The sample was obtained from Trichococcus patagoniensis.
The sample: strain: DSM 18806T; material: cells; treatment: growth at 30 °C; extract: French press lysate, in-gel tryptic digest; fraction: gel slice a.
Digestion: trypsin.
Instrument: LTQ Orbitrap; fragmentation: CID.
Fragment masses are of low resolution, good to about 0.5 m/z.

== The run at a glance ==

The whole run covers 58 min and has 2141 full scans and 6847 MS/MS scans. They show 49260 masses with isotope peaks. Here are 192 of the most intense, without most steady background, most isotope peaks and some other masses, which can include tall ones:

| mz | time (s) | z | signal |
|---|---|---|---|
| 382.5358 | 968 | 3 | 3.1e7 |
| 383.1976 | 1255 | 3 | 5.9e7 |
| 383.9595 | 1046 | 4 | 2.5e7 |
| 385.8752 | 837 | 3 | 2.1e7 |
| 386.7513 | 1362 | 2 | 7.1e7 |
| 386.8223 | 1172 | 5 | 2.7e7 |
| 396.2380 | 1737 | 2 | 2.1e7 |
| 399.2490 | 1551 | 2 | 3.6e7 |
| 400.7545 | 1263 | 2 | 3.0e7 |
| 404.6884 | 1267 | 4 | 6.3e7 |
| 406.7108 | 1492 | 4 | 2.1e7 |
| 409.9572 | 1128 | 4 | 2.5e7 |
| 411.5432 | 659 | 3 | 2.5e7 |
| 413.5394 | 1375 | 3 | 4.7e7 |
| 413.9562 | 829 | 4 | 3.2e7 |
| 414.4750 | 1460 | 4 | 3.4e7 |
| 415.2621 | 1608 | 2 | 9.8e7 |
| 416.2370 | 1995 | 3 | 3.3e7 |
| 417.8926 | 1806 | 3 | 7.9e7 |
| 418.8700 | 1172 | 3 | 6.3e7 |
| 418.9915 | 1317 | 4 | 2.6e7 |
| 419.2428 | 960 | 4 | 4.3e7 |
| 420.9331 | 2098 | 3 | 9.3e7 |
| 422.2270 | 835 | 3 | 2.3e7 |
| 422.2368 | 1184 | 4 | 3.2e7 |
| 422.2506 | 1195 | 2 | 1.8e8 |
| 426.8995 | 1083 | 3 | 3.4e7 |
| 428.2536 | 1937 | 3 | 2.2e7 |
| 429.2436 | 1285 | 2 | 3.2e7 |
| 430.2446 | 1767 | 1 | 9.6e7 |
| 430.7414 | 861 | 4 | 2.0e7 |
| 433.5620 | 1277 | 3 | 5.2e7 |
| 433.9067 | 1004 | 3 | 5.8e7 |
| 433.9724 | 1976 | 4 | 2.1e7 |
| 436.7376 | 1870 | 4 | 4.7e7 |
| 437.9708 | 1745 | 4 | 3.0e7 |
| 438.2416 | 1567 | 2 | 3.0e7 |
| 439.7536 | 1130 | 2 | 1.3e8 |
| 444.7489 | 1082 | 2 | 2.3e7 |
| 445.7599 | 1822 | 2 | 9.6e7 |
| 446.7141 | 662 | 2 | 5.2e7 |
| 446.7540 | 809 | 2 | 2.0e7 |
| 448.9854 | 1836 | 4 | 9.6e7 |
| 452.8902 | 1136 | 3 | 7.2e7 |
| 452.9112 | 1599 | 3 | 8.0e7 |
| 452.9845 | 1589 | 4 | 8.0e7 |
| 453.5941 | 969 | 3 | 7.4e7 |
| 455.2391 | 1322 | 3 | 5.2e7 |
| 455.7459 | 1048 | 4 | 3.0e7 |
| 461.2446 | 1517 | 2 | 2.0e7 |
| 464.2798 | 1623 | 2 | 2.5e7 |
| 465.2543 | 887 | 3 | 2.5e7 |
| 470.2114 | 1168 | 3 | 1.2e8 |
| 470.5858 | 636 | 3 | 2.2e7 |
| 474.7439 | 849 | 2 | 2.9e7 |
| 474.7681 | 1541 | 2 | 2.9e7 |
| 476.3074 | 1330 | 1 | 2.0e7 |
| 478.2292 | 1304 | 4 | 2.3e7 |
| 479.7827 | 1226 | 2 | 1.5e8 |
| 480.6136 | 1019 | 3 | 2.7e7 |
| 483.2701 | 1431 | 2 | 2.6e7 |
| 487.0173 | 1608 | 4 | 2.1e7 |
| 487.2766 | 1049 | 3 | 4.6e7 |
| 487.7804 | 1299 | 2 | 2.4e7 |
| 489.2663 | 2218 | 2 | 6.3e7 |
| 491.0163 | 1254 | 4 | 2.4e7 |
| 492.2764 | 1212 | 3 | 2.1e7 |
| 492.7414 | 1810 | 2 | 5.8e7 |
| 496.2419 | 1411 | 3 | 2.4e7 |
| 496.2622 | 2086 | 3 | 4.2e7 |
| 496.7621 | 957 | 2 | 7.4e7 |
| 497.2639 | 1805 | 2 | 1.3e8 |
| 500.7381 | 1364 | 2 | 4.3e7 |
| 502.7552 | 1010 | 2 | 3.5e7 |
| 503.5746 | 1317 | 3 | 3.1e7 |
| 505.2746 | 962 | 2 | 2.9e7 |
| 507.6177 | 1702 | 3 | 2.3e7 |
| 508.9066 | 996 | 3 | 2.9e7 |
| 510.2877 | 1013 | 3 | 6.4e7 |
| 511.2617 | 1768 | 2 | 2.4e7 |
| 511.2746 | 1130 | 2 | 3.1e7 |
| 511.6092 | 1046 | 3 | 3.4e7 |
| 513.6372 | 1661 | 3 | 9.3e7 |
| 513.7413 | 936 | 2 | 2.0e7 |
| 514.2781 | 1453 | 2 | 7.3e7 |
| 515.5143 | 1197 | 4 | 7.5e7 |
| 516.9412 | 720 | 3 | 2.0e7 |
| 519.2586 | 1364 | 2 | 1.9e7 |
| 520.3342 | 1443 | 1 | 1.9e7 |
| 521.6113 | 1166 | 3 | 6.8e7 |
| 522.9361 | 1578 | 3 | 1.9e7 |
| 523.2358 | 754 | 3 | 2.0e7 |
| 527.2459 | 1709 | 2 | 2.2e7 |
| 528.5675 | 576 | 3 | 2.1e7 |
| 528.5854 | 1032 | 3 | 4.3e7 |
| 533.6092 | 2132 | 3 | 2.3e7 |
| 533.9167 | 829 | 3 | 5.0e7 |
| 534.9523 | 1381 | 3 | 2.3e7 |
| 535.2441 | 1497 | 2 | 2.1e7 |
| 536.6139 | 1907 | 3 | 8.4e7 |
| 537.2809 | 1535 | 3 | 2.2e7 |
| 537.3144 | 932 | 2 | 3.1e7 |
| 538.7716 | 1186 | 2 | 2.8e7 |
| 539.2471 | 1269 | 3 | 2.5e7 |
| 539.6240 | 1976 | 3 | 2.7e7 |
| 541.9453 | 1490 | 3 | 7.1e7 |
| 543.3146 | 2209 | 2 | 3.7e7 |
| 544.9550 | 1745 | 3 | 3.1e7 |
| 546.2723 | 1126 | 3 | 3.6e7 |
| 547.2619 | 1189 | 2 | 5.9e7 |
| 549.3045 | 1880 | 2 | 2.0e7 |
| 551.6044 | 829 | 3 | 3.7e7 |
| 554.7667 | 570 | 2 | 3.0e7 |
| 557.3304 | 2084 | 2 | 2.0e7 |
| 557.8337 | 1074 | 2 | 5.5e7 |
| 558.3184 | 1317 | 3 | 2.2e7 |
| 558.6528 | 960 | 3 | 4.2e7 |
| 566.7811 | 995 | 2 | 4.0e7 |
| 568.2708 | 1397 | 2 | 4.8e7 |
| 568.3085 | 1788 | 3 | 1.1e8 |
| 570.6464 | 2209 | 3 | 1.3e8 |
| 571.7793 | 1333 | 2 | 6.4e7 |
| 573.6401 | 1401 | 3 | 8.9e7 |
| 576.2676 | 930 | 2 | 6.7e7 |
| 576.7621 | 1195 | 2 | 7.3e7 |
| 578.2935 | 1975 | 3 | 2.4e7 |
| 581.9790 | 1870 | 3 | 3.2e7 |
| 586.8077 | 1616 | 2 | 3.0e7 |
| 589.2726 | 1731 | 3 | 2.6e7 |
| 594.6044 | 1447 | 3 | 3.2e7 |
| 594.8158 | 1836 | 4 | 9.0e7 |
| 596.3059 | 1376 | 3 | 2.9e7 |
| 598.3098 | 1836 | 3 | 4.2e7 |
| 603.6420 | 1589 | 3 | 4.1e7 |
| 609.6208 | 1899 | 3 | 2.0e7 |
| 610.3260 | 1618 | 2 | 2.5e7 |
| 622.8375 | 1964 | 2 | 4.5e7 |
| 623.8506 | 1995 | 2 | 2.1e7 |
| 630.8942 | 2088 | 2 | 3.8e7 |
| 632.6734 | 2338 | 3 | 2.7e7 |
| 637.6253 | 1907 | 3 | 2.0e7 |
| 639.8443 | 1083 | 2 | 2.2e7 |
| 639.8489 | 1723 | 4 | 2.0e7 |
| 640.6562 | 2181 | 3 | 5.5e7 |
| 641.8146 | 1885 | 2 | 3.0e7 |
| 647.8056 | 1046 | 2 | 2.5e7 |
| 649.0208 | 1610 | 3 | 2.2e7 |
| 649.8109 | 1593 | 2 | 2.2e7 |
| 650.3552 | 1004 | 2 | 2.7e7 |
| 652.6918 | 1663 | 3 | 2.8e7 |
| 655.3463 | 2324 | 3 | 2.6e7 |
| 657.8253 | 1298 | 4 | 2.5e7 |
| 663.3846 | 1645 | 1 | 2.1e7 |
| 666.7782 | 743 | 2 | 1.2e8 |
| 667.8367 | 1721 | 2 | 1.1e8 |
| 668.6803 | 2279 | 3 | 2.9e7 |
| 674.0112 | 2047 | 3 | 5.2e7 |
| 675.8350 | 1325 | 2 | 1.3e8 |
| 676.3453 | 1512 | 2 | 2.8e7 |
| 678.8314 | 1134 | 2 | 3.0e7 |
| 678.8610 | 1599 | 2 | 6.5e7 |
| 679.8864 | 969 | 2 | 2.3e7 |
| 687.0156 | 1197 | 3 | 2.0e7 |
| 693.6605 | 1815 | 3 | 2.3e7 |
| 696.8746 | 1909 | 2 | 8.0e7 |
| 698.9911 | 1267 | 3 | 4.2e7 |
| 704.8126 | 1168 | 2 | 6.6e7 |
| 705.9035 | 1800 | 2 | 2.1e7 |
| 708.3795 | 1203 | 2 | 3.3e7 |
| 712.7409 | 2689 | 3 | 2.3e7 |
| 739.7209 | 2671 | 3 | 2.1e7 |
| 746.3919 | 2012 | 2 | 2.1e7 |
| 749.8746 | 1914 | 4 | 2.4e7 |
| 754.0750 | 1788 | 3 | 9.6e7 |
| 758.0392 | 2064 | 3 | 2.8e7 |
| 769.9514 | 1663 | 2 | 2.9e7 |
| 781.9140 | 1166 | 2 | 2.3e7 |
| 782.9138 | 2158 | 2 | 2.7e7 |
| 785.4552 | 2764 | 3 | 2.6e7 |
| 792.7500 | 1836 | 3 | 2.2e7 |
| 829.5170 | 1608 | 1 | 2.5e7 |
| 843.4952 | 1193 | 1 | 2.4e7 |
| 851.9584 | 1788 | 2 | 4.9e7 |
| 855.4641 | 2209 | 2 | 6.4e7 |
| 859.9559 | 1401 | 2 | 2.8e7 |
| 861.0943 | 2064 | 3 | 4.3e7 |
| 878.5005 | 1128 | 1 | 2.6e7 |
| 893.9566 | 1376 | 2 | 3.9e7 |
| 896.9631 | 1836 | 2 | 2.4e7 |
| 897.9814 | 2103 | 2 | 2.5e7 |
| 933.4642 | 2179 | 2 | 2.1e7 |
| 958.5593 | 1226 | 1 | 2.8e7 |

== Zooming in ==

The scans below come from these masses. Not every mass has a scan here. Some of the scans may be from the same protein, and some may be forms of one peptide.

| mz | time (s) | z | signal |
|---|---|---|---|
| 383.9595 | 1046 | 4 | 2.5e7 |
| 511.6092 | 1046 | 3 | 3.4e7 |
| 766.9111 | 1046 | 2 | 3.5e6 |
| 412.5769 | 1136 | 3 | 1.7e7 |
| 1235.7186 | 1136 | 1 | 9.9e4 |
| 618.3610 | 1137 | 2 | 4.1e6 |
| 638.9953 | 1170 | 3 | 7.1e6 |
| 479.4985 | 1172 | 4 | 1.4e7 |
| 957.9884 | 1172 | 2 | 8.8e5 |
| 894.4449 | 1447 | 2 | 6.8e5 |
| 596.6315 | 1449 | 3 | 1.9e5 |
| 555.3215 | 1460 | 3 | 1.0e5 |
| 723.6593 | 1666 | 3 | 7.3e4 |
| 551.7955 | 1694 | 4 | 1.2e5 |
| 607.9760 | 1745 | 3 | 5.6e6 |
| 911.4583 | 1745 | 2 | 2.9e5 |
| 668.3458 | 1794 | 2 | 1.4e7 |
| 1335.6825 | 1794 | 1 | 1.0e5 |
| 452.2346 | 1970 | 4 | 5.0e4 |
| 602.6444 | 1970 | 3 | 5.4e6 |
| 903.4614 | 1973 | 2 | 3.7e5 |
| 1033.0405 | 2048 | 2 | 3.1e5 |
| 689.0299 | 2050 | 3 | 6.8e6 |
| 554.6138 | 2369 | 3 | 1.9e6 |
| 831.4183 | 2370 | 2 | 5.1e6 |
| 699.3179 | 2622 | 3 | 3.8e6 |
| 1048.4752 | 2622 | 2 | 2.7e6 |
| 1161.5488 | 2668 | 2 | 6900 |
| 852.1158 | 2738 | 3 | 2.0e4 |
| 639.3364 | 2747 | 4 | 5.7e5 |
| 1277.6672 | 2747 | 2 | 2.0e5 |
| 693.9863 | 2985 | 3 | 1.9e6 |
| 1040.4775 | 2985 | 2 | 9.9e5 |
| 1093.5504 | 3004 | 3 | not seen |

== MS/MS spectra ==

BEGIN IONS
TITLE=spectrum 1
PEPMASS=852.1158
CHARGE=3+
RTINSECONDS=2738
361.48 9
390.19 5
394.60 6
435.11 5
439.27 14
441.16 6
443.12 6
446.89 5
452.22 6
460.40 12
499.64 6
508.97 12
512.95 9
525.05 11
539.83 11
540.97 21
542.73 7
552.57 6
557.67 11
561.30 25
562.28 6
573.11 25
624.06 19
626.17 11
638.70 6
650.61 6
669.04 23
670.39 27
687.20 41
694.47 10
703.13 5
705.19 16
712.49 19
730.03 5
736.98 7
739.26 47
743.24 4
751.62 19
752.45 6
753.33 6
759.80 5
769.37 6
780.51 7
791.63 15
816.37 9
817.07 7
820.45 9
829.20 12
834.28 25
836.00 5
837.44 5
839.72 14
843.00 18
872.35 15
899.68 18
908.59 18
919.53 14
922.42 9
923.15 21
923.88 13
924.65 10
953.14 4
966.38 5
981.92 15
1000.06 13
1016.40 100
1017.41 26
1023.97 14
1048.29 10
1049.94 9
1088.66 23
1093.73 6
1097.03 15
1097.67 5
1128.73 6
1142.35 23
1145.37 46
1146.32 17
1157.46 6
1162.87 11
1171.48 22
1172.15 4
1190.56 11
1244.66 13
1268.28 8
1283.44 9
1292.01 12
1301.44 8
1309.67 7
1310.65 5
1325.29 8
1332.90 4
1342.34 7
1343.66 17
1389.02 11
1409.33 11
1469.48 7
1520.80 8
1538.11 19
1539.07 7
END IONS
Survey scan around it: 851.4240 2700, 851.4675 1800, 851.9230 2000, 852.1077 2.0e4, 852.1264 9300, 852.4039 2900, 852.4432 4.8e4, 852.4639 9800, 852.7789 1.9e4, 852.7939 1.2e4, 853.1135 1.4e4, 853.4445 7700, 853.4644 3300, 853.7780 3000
ID: VLDGAVALLDAQSGVEPQTETVWR, probability 99%
Protein: Elongation factor G (fusA, A0A2T5IP98)
Fragment matches: 443.12 = y3-NH3, 460.40 = y7^2 or y3, 561.30 = y4, 562.28 = y4 13C, 626.17 = b7, 705.19 = b15^2, 739.26 = b8, 908.59 = y16^2, 919.53 = y7, 923.88 = b19-H2O^2, 1016.40 = y8, 1017.41 = y8 13C, 1048.29 = b21^2, 1049.94 = y19^2, 1088.66 = b22-H2O^2, 1097.67 = b22^2, 1145.37 = y9, 1146.32 = y9 13C, 1171.48 = y22^2, 1190.56 = b23^2, 1244.66 = y10, 1283.44 = y11-H2O, 1301.44 = y11

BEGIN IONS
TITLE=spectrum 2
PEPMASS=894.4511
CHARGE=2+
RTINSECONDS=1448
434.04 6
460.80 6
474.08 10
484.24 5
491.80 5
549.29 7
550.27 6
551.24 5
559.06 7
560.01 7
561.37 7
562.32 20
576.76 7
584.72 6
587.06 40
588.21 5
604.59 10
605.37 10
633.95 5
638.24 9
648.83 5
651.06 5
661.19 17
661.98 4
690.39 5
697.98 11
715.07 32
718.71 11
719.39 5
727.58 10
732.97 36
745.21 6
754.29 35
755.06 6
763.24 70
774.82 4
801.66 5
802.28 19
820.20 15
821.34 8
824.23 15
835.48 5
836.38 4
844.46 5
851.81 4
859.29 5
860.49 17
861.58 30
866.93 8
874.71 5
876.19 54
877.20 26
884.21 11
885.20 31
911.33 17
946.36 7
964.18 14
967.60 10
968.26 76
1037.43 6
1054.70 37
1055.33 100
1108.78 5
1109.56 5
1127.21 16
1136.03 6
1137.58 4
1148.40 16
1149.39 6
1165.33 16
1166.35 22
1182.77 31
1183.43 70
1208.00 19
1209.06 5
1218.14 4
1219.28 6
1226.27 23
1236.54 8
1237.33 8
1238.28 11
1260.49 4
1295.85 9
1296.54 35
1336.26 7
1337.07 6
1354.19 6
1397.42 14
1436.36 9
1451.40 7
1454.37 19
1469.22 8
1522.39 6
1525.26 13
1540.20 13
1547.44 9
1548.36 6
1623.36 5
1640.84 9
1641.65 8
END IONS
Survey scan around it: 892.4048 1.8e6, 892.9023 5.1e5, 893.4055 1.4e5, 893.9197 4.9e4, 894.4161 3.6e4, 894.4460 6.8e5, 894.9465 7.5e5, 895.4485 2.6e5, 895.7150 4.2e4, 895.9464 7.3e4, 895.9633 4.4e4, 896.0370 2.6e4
ID: VYAGTLQSGSYVQN(deam)ATK, probability 90%; else VYAGTLQSGSYVQ(deam)NATK, probability 5%
Protein: Elongation factor G (fusA, A0A2T5IP98)
Fragment matches under the best match: 434.04 = y4, 474.08 = b5-H2O, 562.32 = y5, 587.06 = b6-H2O, 588.21 = b6-H2O 13C, 605.37 = b6, 648.83 = y12^2, 661.19 = y6, 715.07 = b7-H2O, 732.97 = b7, 763.24 = y15^2, 802.28 = b8-H2O, 820.20 = b8, 821.34 = b8 13C, 824.23 = y7, 859.29 = b9-H2O, 885.20 = precursor-H2O^2, 911.33 = y8, 946.36 = b10-H2O, 964.18 = b10, 968.26 = y9, 1037.43 = y10-H2O, 1055.33 = y10, 1127.21 = b11, 1165.33 = y11-H2O, 1166.35 = y11-NH3, 1183.43 = y11, 1226.27 = b12, 1296.54 = y12, 1397.42 = y13, 1451.40 = b14-H2O, 1454.37 = y14

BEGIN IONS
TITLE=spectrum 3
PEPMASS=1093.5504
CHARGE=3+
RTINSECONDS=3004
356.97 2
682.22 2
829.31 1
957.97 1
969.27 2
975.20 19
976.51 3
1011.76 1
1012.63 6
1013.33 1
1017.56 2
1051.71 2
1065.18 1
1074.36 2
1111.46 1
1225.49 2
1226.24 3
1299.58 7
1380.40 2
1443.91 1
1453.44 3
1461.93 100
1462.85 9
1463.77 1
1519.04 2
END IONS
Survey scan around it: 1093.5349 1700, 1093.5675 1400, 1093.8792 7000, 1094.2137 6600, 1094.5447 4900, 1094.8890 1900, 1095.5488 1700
ID: NEIPEVFAGDIAAAVGLKDTTTGDTLC(cam)DEKK, probability 90%
Protein: Elongation factor G (fusA, A0A2T5IP98)
Fragment matches: 682.22 = b6, 829.31 = b7, 975.20 = y28^3, 976.51 = y18^2, 1453.44 = y28-NH3^2, 1461.93 = y28^2

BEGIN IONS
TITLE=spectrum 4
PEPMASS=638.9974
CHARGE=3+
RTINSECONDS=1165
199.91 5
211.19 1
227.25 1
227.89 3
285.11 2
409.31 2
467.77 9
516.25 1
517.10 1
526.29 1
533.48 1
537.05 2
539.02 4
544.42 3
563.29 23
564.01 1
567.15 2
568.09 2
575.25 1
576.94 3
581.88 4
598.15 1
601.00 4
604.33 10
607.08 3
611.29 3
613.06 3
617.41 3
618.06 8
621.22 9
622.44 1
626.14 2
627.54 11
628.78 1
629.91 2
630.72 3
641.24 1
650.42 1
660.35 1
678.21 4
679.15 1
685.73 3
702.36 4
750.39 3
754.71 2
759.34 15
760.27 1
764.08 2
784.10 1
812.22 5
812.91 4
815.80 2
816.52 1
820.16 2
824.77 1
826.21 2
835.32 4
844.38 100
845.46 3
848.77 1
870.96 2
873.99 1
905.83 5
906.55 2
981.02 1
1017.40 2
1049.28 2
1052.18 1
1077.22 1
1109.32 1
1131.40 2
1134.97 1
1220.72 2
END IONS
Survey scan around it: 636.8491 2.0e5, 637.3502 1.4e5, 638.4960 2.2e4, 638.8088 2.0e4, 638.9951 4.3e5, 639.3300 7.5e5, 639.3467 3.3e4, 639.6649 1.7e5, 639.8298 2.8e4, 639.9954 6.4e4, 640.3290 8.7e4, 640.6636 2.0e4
ID: NIGIM(ox)AHIDAGKTTATER, probability 99%
Protein: Elongation factor G (fusA, A0A2T5IP98)
Fragment matches: 467.77 = y9^2, 544.42 = y15^3, 563.29 = y16^3, 581.88 = y11^2, 678.21 = y6, 679.15 = y6 13C, 685.73 = y13^2, 750.39 = y14-H2O^2, 759.34 = y14^2, 815.80 = y15^2, 844.38 = y16^2

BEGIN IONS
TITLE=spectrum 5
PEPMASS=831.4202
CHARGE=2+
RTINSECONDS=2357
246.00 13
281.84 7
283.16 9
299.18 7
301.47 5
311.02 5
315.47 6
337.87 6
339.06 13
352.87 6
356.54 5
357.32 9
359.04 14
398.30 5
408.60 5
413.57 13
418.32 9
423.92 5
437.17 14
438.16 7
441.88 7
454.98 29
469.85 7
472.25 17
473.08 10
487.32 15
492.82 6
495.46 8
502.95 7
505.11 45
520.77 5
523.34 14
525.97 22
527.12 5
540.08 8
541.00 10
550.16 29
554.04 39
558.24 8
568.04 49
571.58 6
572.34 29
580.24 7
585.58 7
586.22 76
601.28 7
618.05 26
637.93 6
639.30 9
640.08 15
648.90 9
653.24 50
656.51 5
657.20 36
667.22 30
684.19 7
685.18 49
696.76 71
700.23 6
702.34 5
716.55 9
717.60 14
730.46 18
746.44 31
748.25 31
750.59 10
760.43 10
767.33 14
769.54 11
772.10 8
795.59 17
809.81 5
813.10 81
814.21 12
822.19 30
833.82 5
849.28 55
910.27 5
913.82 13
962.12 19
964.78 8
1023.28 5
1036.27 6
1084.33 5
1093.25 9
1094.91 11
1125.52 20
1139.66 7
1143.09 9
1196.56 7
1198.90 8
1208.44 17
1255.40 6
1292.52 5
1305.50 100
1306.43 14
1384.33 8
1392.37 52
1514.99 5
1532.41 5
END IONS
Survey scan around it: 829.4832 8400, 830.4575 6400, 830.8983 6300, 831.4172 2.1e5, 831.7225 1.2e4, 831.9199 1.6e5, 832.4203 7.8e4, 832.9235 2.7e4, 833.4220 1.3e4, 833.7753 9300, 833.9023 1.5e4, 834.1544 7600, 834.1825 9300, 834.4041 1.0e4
ID: GLVSPDMLTNDIQMK, probability 99%
Protein: Trigger factor (tig, A0A2T5ILQ5)
Fragment matches: 339.06 = b4-H2O, 541.00 = a6, 653.24 = y11^2, 696.76 = y12^2, 700.23 = b7, 746.44 = y13^2, 748.25 = y6, 813.10 = b8, 814.21 = b8 13C, 822.19 = precursor-H2O^2, 849.28 = y7, 962.12 = y8, 1093.25 = y9, 1208.44 = y10, 1305.50 = y11, 1306.43 = y11 13C, 1384.33 = b13, 1392.37 = y12

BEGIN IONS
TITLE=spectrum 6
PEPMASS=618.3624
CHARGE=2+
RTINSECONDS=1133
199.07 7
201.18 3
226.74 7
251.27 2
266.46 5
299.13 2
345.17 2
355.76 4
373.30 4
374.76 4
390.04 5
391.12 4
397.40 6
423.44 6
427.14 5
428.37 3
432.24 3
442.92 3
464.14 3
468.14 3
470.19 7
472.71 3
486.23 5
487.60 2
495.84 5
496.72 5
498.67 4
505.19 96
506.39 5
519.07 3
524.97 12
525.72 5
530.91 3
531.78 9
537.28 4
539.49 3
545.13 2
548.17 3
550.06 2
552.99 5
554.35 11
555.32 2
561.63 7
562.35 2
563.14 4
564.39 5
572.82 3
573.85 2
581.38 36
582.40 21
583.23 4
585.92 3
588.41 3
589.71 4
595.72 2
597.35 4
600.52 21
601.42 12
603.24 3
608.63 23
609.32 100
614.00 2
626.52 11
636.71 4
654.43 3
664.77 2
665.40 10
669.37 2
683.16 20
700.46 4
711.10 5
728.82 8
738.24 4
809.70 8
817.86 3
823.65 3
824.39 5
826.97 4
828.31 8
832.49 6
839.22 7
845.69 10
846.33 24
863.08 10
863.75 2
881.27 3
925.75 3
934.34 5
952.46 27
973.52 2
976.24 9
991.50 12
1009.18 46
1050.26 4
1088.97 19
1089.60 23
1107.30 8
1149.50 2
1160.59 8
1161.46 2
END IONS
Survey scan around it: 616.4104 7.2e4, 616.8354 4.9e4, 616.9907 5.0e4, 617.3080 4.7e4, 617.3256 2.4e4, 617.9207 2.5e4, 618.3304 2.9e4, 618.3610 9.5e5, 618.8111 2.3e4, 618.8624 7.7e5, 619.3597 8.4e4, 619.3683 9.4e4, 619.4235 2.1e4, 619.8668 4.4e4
ID: ILYYTGKIHK, probability 99%
Protein: Elongation factor G (fusA, A0A2T5IP98)
Fragment matches: 199.07 = a2, 390.04 = b3, 505.19 = y8^2, 524.97 = y4 or a4, 609.32 = precursor-H2O^2, 665.40 = y6-H2O, 683.16 = y6, 711.10 = b6, 828.31 = y7-H2O, 839.22 = b7, 846.33 = y7, 934.34 = b8-H2O, 952.46 = b8, 991.50 = y8-H2O, 1009.18 = y8, 1089.60 = b9

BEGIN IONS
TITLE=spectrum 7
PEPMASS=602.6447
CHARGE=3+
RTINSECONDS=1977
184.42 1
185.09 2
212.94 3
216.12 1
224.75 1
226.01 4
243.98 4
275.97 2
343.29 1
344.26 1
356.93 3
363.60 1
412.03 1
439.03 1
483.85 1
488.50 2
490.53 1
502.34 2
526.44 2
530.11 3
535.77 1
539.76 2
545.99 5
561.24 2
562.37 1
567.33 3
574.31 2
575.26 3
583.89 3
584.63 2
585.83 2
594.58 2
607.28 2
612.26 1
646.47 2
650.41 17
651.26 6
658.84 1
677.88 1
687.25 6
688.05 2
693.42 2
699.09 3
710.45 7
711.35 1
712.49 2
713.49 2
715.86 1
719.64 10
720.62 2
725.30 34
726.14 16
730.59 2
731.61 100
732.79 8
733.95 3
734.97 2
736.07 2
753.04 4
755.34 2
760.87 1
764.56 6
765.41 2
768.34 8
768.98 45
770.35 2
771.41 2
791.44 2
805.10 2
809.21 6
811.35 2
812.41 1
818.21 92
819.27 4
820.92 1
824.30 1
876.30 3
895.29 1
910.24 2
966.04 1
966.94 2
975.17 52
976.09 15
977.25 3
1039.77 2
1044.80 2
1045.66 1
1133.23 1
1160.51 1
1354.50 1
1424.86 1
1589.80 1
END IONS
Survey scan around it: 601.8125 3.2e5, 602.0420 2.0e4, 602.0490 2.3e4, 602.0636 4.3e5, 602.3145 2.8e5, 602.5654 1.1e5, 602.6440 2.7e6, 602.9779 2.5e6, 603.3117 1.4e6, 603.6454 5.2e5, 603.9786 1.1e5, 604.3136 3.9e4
Compared with scan 5, this peptide measures about 144.09 Da heavier. Moved by the same mass, divided by the ion's charge: scan 5's y11^2 to 725.30 (y12^2 here), y12^2 to 768.98 (y13^2 here), y13^2 to 818.21 (y14^2 here).
ID: GLVSPDM(ox)LTNDIQMKK, probability 90%
Protein: Trigger factor (tig, A0A2T5ILQ5)
Fragment matches: 583.89 = y15^3, 725.30 = y12^2, 768.98 = y13^2, 811.35 = b8-H2O, 812.41 = b8-H2O 13C, 818.21 = y14^2, 876.30 = y7

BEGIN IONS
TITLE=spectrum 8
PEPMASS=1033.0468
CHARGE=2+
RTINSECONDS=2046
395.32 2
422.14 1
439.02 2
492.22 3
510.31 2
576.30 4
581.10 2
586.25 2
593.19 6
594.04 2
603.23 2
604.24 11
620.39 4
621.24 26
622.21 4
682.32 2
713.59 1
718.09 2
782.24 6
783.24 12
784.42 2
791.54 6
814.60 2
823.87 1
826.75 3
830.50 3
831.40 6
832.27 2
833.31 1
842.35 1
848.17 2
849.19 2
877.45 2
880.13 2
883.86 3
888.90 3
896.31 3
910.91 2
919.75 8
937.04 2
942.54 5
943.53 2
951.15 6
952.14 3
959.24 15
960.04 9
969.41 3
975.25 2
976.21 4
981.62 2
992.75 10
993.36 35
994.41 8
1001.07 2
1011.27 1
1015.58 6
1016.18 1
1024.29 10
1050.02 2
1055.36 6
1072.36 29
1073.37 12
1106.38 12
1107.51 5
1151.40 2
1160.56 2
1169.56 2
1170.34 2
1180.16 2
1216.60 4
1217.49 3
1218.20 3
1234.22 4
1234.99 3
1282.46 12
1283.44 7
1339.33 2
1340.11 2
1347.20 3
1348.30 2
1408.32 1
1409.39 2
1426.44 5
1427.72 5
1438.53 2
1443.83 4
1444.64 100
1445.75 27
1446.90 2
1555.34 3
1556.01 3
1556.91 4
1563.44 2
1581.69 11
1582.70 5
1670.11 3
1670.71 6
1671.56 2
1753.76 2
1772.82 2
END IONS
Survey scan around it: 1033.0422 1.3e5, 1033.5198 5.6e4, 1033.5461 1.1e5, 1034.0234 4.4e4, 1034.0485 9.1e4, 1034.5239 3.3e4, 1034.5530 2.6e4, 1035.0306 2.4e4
ID: LNANAHPIQLPIGSEDTFK, probability 99%
Protein: Elongation factor G (fusA, A0A2T5IP98)
Fragment matches: 492.22 = y4-H2O, 510.31 = y4, 593.19 = a6, 603.23 = b6-H2O, 604.24 = b6-NH3, 621.24 = b6, 783.24 = y7, 784.42 = y7 13C, 831.40 = b8, 832.27 = b8 13C, 883.86 = y16^2, 896.31 = y8, 919.75 = y17^2, 959.24 = b9, 993.36 = y9, 994.41 = y9 13C, 1055.36 = b10-NH3, 1072.36 = b10, 1073.37 = b10 13C, 1106.38 = y10, 1107.51 = y10 13C, 1169.56 = b11, 1216.60 = y11-H2O, 1282.46 = b12, 1283.44 = b12 13C, 1427.72 = y13-NH3, 1444.64 = y13, 1445.75 = y13 13C, 1581.69 = y14, 1582.70 = y14 13C, 1670.71 = b16, 1671.56 = b16 13C, 1753.76 = b17-H2O

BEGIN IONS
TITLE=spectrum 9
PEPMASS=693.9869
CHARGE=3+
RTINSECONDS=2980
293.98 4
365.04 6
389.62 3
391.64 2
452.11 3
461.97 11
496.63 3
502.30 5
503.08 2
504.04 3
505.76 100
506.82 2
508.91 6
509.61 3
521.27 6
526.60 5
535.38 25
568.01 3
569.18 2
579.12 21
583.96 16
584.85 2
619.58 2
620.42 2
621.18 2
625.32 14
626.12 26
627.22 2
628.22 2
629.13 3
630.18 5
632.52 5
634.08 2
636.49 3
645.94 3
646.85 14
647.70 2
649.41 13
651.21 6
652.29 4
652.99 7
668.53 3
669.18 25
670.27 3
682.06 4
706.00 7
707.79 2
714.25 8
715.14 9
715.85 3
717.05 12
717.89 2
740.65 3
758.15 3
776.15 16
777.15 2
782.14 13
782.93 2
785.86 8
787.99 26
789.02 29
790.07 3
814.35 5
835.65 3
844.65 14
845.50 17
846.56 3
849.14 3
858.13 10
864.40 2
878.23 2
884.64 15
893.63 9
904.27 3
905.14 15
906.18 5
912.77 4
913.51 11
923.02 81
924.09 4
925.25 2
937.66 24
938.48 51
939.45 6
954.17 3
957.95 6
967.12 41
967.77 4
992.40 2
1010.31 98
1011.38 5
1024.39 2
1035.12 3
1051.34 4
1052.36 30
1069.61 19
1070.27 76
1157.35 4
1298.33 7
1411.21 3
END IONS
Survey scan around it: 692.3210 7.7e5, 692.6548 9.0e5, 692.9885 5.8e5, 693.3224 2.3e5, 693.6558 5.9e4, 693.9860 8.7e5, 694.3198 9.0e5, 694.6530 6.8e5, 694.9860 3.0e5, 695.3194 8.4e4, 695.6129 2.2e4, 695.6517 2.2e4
ID: TATC(cam)NVEFFPMLC(cam)GSAFK, probability 99%
Protein: Elongation factor G (fusA, A0A2T5IP98)
Fragment matches: 293.98 = y2, 365.04 = y3, 452.11 = y4, 505.76 = y9^2, 535.38 = b9^2, 579.12 = y10^2, 583.96 = b10^2, 629.13 = b6-H2O, 649.41 = b11^2, 651.21 = y6-H2O, 669.18 = y6, 670.27 = y6 13C, 717.05 = y12^2, 776.15 = b7, 777.15 = b7 13C, 782.14 = y7, 858.13 = b15^2, 884.64 = b16-H2O^2, 893.63 = b16^2, 905.14 = b8-H2O, 923.02 = b8, 924.09 = b8 13C, 967.12 = b17^2, 1010.31 = y9, 1011.38 = y9 13C, 1052.36 = b9-H2O, 1070.27 = b9, 1157.35 = y10, 1298.33 = b11

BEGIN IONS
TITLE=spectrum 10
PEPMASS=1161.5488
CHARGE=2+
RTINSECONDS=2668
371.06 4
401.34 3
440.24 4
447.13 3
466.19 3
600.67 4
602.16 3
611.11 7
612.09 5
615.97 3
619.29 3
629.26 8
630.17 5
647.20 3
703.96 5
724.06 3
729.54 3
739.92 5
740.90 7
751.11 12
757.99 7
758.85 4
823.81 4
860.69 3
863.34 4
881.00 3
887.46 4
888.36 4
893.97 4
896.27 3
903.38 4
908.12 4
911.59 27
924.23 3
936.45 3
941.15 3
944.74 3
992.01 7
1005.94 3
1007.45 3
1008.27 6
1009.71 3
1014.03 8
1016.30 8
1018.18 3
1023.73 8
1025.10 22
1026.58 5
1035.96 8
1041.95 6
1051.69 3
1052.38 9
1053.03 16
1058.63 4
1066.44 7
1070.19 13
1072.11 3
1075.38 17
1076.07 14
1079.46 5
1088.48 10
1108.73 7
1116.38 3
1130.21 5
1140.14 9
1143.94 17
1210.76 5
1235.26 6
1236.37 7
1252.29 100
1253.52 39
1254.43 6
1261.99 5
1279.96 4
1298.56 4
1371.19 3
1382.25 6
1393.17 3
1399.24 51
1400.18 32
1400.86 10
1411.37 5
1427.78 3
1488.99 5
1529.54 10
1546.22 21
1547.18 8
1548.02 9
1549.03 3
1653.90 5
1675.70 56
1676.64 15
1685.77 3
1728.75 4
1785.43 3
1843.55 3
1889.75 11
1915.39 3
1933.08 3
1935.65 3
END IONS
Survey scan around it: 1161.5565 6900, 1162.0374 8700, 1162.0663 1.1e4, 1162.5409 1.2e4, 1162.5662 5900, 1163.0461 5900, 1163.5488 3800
Against scan 9, this peptide measures about 242.14 Da heavier. Shared peaks include that scan's b9. Shifted by that mass, divided by the ion's charge: scan 9's b17^2 to 1088.48 (b19^2 here), y9 to 1252.29 (y11 here), y10 to 1399.24 (y12 here).
ID: TATC(cam)NVEFFPMLC(cam)GSAFKNK, probability 99%
Protein: Elongation factor G (fusA, A0A2T5IP98)
Fragment matches: 371.06 = y3-H2O, 647.20 = b6, 751.11 = y7, 757.99 = b7-H2O, 758.85 = b7-H2O 13C, 944.74 = y16^2, 1025.10 = y17^2, 1052.38 = b9-H2O, 1053.03 = b9-NH3, 1070.19 = b9, 1075.38 = y18^2, 1088.48 = b19^2, 1235.26 = y11-NH3, 1252.29 = y11, 1399.24 = y12, 1400.18 = y12 13C, 1411.37 = b12, 1529.54 = y13-NH3, 1675.70 = y14, 1676.64 = y14 13C

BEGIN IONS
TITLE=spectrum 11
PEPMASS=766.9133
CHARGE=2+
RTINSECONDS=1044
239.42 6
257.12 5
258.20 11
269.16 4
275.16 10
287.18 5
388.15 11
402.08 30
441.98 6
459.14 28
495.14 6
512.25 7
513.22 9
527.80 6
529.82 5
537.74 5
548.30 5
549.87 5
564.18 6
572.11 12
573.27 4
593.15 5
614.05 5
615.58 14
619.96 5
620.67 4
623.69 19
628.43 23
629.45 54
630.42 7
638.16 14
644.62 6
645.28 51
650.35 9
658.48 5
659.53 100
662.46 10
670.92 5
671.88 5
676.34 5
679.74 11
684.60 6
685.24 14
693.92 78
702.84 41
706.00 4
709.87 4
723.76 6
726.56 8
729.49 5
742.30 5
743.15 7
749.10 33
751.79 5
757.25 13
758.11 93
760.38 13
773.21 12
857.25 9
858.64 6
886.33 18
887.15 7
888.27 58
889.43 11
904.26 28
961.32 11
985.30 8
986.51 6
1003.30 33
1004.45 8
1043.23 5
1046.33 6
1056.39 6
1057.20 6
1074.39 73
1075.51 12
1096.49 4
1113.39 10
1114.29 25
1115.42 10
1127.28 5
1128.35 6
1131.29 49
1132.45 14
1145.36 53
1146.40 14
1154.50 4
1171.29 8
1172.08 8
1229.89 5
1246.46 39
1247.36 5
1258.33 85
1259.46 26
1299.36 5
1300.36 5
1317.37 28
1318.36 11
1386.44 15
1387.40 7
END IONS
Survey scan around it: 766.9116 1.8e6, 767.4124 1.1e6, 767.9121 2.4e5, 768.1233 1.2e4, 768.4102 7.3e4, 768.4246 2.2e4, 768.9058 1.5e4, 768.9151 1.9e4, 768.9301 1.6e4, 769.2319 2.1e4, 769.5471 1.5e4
ID: SKADQDKMGIALQK, probability 99%
Protein: Elongation factor G (fusA, A0A2T5IP98)
Fragment matches: 269.16 = b3-H2O, 275.16 = y2, 287.18 = b3, 388.15 = y3, 402.08 = b4, 459.14 = y4, 513.22 = b5-NH3, 572.11 = y5, 573.27 = y5 13C, 623.69 = y11^2, 629.45 = y6, 630.42 = y6 13C, 645.28 = b6, 650.35 = y12-H2O^2, 659.53 = y12^2, 693.92 = b13^2, 743.15 = y7-NH3, 758.11 = precursor-H2O^2, 760.38 = y7, 773.21 = b7, 886.33 = b8-H2O, 888.27 = y8, 889.43 = y8 13C, 904.26 = b8, 961.32 = b9, 985.30 = y9-H2O, 1003.30 = y9, 1004.45 = y9 13C, 1046.33 = a10, 1056.39 = b10-H2O, 1074.39 = b10, 1075.51 = b10 13C, 1113.39 = y10-H2O, 1127.28 = b11-H2O, 1128.35 = b11-NH3, 1131.29 = y10, 1132.45 = y10 13C, 1145.36 = b11, 1146.40 = b11 13C, 1246.46 = y11, 1247.36 = y11 13C, 1258.33 = b12, 1259.46 = b12 13C, 1317.37 = y12, 1318.36 = y12 13C, 1386.44 = b13, 1387.40 = b13 13C

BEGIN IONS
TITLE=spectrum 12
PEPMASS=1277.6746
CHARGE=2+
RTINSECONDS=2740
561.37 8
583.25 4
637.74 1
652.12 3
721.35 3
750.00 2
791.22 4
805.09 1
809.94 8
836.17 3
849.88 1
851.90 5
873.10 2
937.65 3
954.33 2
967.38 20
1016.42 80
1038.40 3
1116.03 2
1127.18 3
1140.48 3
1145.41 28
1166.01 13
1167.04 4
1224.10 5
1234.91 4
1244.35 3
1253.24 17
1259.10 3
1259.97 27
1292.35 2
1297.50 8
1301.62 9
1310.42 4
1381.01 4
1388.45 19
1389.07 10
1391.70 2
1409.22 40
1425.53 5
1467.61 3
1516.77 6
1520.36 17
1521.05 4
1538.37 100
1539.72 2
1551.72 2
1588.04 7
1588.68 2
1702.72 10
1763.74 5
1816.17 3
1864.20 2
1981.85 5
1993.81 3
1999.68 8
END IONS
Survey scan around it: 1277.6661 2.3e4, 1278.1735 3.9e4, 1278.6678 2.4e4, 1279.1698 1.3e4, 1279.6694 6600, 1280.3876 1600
Same neutral mass as scan 1, in a different charge state and at about the same time. The peaks in common include scan 1's y4, y8, y9, y10 and y11.
ID: VLDGAVALLDAQSGVEPQTETVWR, probability 99%
Protein: Elongation factor G (fusA, A0A2T5IP98)
Fragment matches: 561.37 = y4, 721.35 = b8-H2O, 791.22 = y6, 851.90 = y15^2, 967.38 = b10, 1016.42 = y8, 1038.40 = b11, 1145.41 = y9, 1244.35 = y10, 1301.62 = y11, 1310.42 = b14, 1388.45 = y12, 1391.70 = b15-H2O, 1516.77 = y13, 1538.37 = b16, 1702.72 = y15, 1763.74 = b18, 1981.85 = y18-H2O, 1993.81 = b20, 1999.68 = y18

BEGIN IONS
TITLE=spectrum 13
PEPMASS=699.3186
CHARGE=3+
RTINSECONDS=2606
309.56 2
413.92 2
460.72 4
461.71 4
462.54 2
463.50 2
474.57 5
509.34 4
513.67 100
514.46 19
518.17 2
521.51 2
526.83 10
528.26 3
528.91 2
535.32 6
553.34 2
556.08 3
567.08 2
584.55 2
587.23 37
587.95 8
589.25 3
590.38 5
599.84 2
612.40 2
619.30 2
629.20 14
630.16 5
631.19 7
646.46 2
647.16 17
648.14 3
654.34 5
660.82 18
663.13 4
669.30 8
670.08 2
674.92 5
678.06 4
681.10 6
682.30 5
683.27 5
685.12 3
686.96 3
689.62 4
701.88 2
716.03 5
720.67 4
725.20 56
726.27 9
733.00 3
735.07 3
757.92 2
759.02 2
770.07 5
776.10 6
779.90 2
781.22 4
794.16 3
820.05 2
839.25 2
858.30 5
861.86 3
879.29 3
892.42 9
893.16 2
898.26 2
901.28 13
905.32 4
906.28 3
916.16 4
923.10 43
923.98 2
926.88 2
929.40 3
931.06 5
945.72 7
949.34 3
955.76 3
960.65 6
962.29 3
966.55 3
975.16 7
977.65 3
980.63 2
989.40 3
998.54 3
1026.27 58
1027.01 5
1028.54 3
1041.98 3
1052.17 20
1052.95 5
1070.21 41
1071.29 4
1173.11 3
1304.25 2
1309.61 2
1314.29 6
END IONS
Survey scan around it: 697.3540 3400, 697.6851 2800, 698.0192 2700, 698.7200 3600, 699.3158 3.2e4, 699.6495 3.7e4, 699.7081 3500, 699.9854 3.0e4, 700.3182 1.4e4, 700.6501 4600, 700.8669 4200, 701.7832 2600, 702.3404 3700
Against scan 9, the neutral mass is about 16.00 Da heavier. Shared peaks include that scan's b7, b8, b9 and y6. Moved by the same mass, divided by the ion's charge: that scan's b11 to 1314.29, y9 to 1026.27, y9^2 to 513.67, y10^2 to 587.23, y12^2 to 725.20.
ID: TATC(cam)NVEFFPM(ox)LC(cam)GSAFK, probability 99%
Protein: Elongation factor G (fusA, A0A2T5IP98)
Fragment matches: 513.67 = y9^2, 526.83 = b9-H2O^2, 587.23 = y10^2, 629.20 = b6-H2O, 647.16 = b6, 648.14 = b6 13C, 660.82 = y11^2, 669.30 = y6, 725.20 = y12^2, 776.10 = b7, 923.10 = b8, 923.98 = b8 13C, 1026.27 = y9, 1052.17 = b9-H2O, 1070.21 = b9, 1071.29 = b9 13C, 1314.29 = b11

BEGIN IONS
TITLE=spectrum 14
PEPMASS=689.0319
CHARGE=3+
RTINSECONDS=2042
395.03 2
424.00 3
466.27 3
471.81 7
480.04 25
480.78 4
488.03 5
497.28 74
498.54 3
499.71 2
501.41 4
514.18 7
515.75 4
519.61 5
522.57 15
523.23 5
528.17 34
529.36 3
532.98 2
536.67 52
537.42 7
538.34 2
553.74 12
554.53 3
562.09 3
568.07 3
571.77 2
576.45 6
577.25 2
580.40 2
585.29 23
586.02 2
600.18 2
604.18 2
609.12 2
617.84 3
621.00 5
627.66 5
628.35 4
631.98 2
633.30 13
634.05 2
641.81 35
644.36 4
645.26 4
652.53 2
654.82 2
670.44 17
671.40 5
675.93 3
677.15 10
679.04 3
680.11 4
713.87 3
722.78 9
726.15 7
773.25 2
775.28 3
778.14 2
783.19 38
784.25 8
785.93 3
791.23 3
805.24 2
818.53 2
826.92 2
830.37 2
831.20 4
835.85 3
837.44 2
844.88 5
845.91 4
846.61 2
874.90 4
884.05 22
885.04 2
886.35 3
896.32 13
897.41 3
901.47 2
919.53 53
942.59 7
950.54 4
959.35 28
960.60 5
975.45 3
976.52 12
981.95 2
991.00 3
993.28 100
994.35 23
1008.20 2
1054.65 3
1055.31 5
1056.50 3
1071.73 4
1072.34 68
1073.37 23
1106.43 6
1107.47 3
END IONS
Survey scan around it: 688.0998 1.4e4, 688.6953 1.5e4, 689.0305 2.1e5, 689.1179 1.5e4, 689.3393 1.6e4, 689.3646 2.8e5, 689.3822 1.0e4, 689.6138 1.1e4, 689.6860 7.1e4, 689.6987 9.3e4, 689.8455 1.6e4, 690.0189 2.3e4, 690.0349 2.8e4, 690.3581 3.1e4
The same neutral mass as scan 8, at another charge and at about the same time. The peaks in common include scan 8's b9, b10, y7, y8, y9, y10, y16^2 and y17^2.
ID: LNANAHPIQLPIGSEDTFK, probability 99%
Protein: Elongation factor G (fusA, A0A2T5IP98)
Fragment matches: 480.04 = b9^2, 497.28 = y9^2, 536.67 = b10^2, 553.74 = y10^2, 585.29 = b11^2, 604.18 = b6-NH3, 633.30 = b12-NH3^2 or b12-H2O^2, 641.81 = b12^2, 670.44 = b13^2, 722.78 = y13^2, 726.15 = y6, 783.19 = y7, 784.25 = y7 13C, 884.05 = y16^2, 896.32 = y8, 897.41 = y8 13C, 919.53 = y17^2, 959.35 = b9, 976.52 = y18^2, 993.28 = y9, 994.35 = y9 13C, 1072.34 = b10, 1073.37 = b10 13C, 1106.43 = y10, 1107.47 = y10 13C

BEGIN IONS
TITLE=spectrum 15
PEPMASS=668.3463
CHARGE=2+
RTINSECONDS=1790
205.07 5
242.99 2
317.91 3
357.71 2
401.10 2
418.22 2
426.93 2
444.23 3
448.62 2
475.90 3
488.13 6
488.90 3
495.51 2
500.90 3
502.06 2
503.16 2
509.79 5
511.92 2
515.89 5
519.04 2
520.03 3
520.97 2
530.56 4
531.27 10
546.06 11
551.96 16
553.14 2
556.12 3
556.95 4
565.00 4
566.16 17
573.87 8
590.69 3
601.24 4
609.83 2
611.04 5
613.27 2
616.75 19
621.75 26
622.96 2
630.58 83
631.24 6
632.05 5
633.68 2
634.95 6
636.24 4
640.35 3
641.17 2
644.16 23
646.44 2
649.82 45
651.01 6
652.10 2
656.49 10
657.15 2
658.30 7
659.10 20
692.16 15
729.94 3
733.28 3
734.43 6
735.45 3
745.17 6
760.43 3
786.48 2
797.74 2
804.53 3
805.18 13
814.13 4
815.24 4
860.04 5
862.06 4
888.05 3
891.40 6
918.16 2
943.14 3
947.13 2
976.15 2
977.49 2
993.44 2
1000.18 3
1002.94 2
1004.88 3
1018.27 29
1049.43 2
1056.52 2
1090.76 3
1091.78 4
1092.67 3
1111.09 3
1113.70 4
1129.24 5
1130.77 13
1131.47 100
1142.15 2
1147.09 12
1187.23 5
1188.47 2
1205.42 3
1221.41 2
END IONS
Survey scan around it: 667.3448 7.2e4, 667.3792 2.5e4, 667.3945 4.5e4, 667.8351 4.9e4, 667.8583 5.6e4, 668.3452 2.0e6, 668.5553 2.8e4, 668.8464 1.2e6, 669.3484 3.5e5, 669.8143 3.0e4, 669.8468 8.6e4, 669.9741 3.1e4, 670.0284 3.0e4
ID: KAMSIITDSAIEG, probability 99%
Protein: Trigger factor (tig, A0A2T5ILQ5)
Fragment matches: 205.07 = y2, 317.91 = y3, 401.10 = b4-NH3, 503.16 = a5, 531.27 = b5, 566.16 = b11^2, 621.75 = b12-H2O^2, 630.58 = b12^2, 644.16 = b6, 659.10 = precursor-H2O^2, 692.16 = y7, 745.17 = b7, 805.18 = y8, 1018.27 = b10, 1131.47 = b11

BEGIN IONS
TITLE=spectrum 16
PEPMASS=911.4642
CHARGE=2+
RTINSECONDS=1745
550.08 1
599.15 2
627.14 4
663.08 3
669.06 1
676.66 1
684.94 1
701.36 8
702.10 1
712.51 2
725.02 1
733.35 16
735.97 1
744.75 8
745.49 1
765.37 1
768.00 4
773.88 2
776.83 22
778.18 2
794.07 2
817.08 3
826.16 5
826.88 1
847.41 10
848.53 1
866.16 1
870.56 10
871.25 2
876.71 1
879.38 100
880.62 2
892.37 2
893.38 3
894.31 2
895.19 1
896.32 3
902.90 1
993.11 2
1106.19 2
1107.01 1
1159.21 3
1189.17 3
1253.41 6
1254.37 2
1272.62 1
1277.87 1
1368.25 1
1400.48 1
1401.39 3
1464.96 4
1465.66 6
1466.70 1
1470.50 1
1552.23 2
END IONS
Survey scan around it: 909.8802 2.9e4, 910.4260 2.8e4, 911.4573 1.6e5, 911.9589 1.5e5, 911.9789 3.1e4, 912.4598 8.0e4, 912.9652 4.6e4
Against scan 7, this peptide measures about 16.00 Da heavier. Shifted by that mass, divided by the ion's charge: that scan's y12^2 to 733.35, y13^2 to 776.83, y14^2 to 826.16.
ID: GLVSPDM(ox)LTNDIQM(ox)KK, probability 99%
Protein: Trigger factor (tig, A0A2T5ILQ5)
Fragment matches: 627.14 = y10^2, 663.08 = y5, 733.35 = y12^2, 776.83 = y13^2, 778.18 = y6, 826.16 = y14^2, 1106.19 = y9, 1107.01 = y9 13C, 1159.21 = b11, 1253.41 = y10, 1465.66 = y12, 1466.70 = y12 13C

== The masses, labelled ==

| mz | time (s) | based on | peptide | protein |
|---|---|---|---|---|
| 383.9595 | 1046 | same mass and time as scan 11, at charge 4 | SKADQDKMGIALQK | fusA |
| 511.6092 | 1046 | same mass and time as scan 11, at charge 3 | SKADQDKMGIALQK | fusA |
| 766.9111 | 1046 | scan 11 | SKADQDKMGIALQK | fusA |
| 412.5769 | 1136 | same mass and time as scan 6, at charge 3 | ILYYTGKIHK | fusA |
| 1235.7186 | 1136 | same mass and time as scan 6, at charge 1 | ILYYTGKIHK | fusA |
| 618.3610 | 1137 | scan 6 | ILYYTGKIHK | fusA |
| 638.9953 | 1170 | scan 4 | NIGIM(ox)AHIDAGKTTATER | fusA |
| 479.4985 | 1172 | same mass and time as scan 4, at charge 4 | NIGIM(ox)AHIDAGKTTATER | fusA |
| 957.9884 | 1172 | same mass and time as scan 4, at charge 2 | NIGIM(ox)AHIDAGKTTATER | fusA |
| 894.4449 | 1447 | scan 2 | VYAGTLQSGSYVQN(deam)ATK (site uncertain) | fusA |
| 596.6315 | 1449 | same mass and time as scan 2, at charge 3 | VYAGTLQSGSYVQN(deam)ATK (site uncertain) | fusA |
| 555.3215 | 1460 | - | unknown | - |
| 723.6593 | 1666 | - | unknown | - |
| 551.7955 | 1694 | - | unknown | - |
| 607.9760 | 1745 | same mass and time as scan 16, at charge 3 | GLVSPDM(ox)LTNDIQM(ox)KK | tig |
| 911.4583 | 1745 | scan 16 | GLVSPDM(ox)LTNDIQM(ox)KK | tig |
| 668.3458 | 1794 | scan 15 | KAMSIITDSAIEG | tig |
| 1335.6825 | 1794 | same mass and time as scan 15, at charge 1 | KAMSIITDSAIEG | tig |
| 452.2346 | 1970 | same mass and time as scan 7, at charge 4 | GLVSPDM(ox)LTNDIQMKK | tig |
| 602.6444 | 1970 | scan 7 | GLVSPDM(ox)LTNDIQMKK | tig |
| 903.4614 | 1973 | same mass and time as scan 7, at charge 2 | GLVSPDM(ox)LTNDIQMKK | tig |
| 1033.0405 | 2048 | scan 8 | LNANAHPIQLPIGSEDTFK | fusA |
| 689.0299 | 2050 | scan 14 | LNANAHPIQLPIGSEDTFK | fusA |
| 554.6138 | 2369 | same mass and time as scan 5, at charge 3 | GLVSPDMLTNDIQMK | tig |
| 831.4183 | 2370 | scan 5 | GLVSPDMLTNDIQMK | tig |
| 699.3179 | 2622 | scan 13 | TATC(cam)NVEFFPM(ox)LC(cam)GSAFK | fusA |
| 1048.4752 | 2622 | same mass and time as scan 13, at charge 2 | TATC(cam)NVEFFPM(ox)LC(cam)GSAFK | fusA |
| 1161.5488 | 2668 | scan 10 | TATC(cam)NVEFFPMLC(cam)GSAFKNK | fusA |
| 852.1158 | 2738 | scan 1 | VLDGAVALLDAQSGVEPQTETVWR | fusA |
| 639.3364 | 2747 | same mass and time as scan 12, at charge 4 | VLDGAVALLDAQSGVEPQTETVWR | fusA |
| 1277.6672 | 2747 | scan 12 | VLDGAVALLDAQSGVEPQTETVWR | fusA |
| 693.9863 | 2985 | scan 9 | TATC(cam)NVEFFPMLC(cam)GSAFK | fusA |
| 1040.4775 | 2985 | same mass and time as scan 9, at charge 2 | TATC(cam)NVEFFPMLC(cam)GSAFK | fusA |
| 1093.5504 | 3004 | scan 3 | NEIPEVFAGDIAAAVGLKDTTTGDTLC(cam)DEKK | fusA |

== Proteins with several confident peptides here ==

- Scans 1, 2, 3, 4, 6, 8, 9, 10, 11, 12, 13 and 14: 9 peptides of Elongation factor G (fusA, A0A2T5IP98). These scans cover residues 13-40, 99-122, 156-174, 247-266, 330-346, 364-394 and 416-429 of its 696 residues.
- Scans 5, 7, 15 and 16: 3 peptides of Trigger factor (tig, A0A2T5ILQ5). These scans cover residues 399-426 of its 426 residues.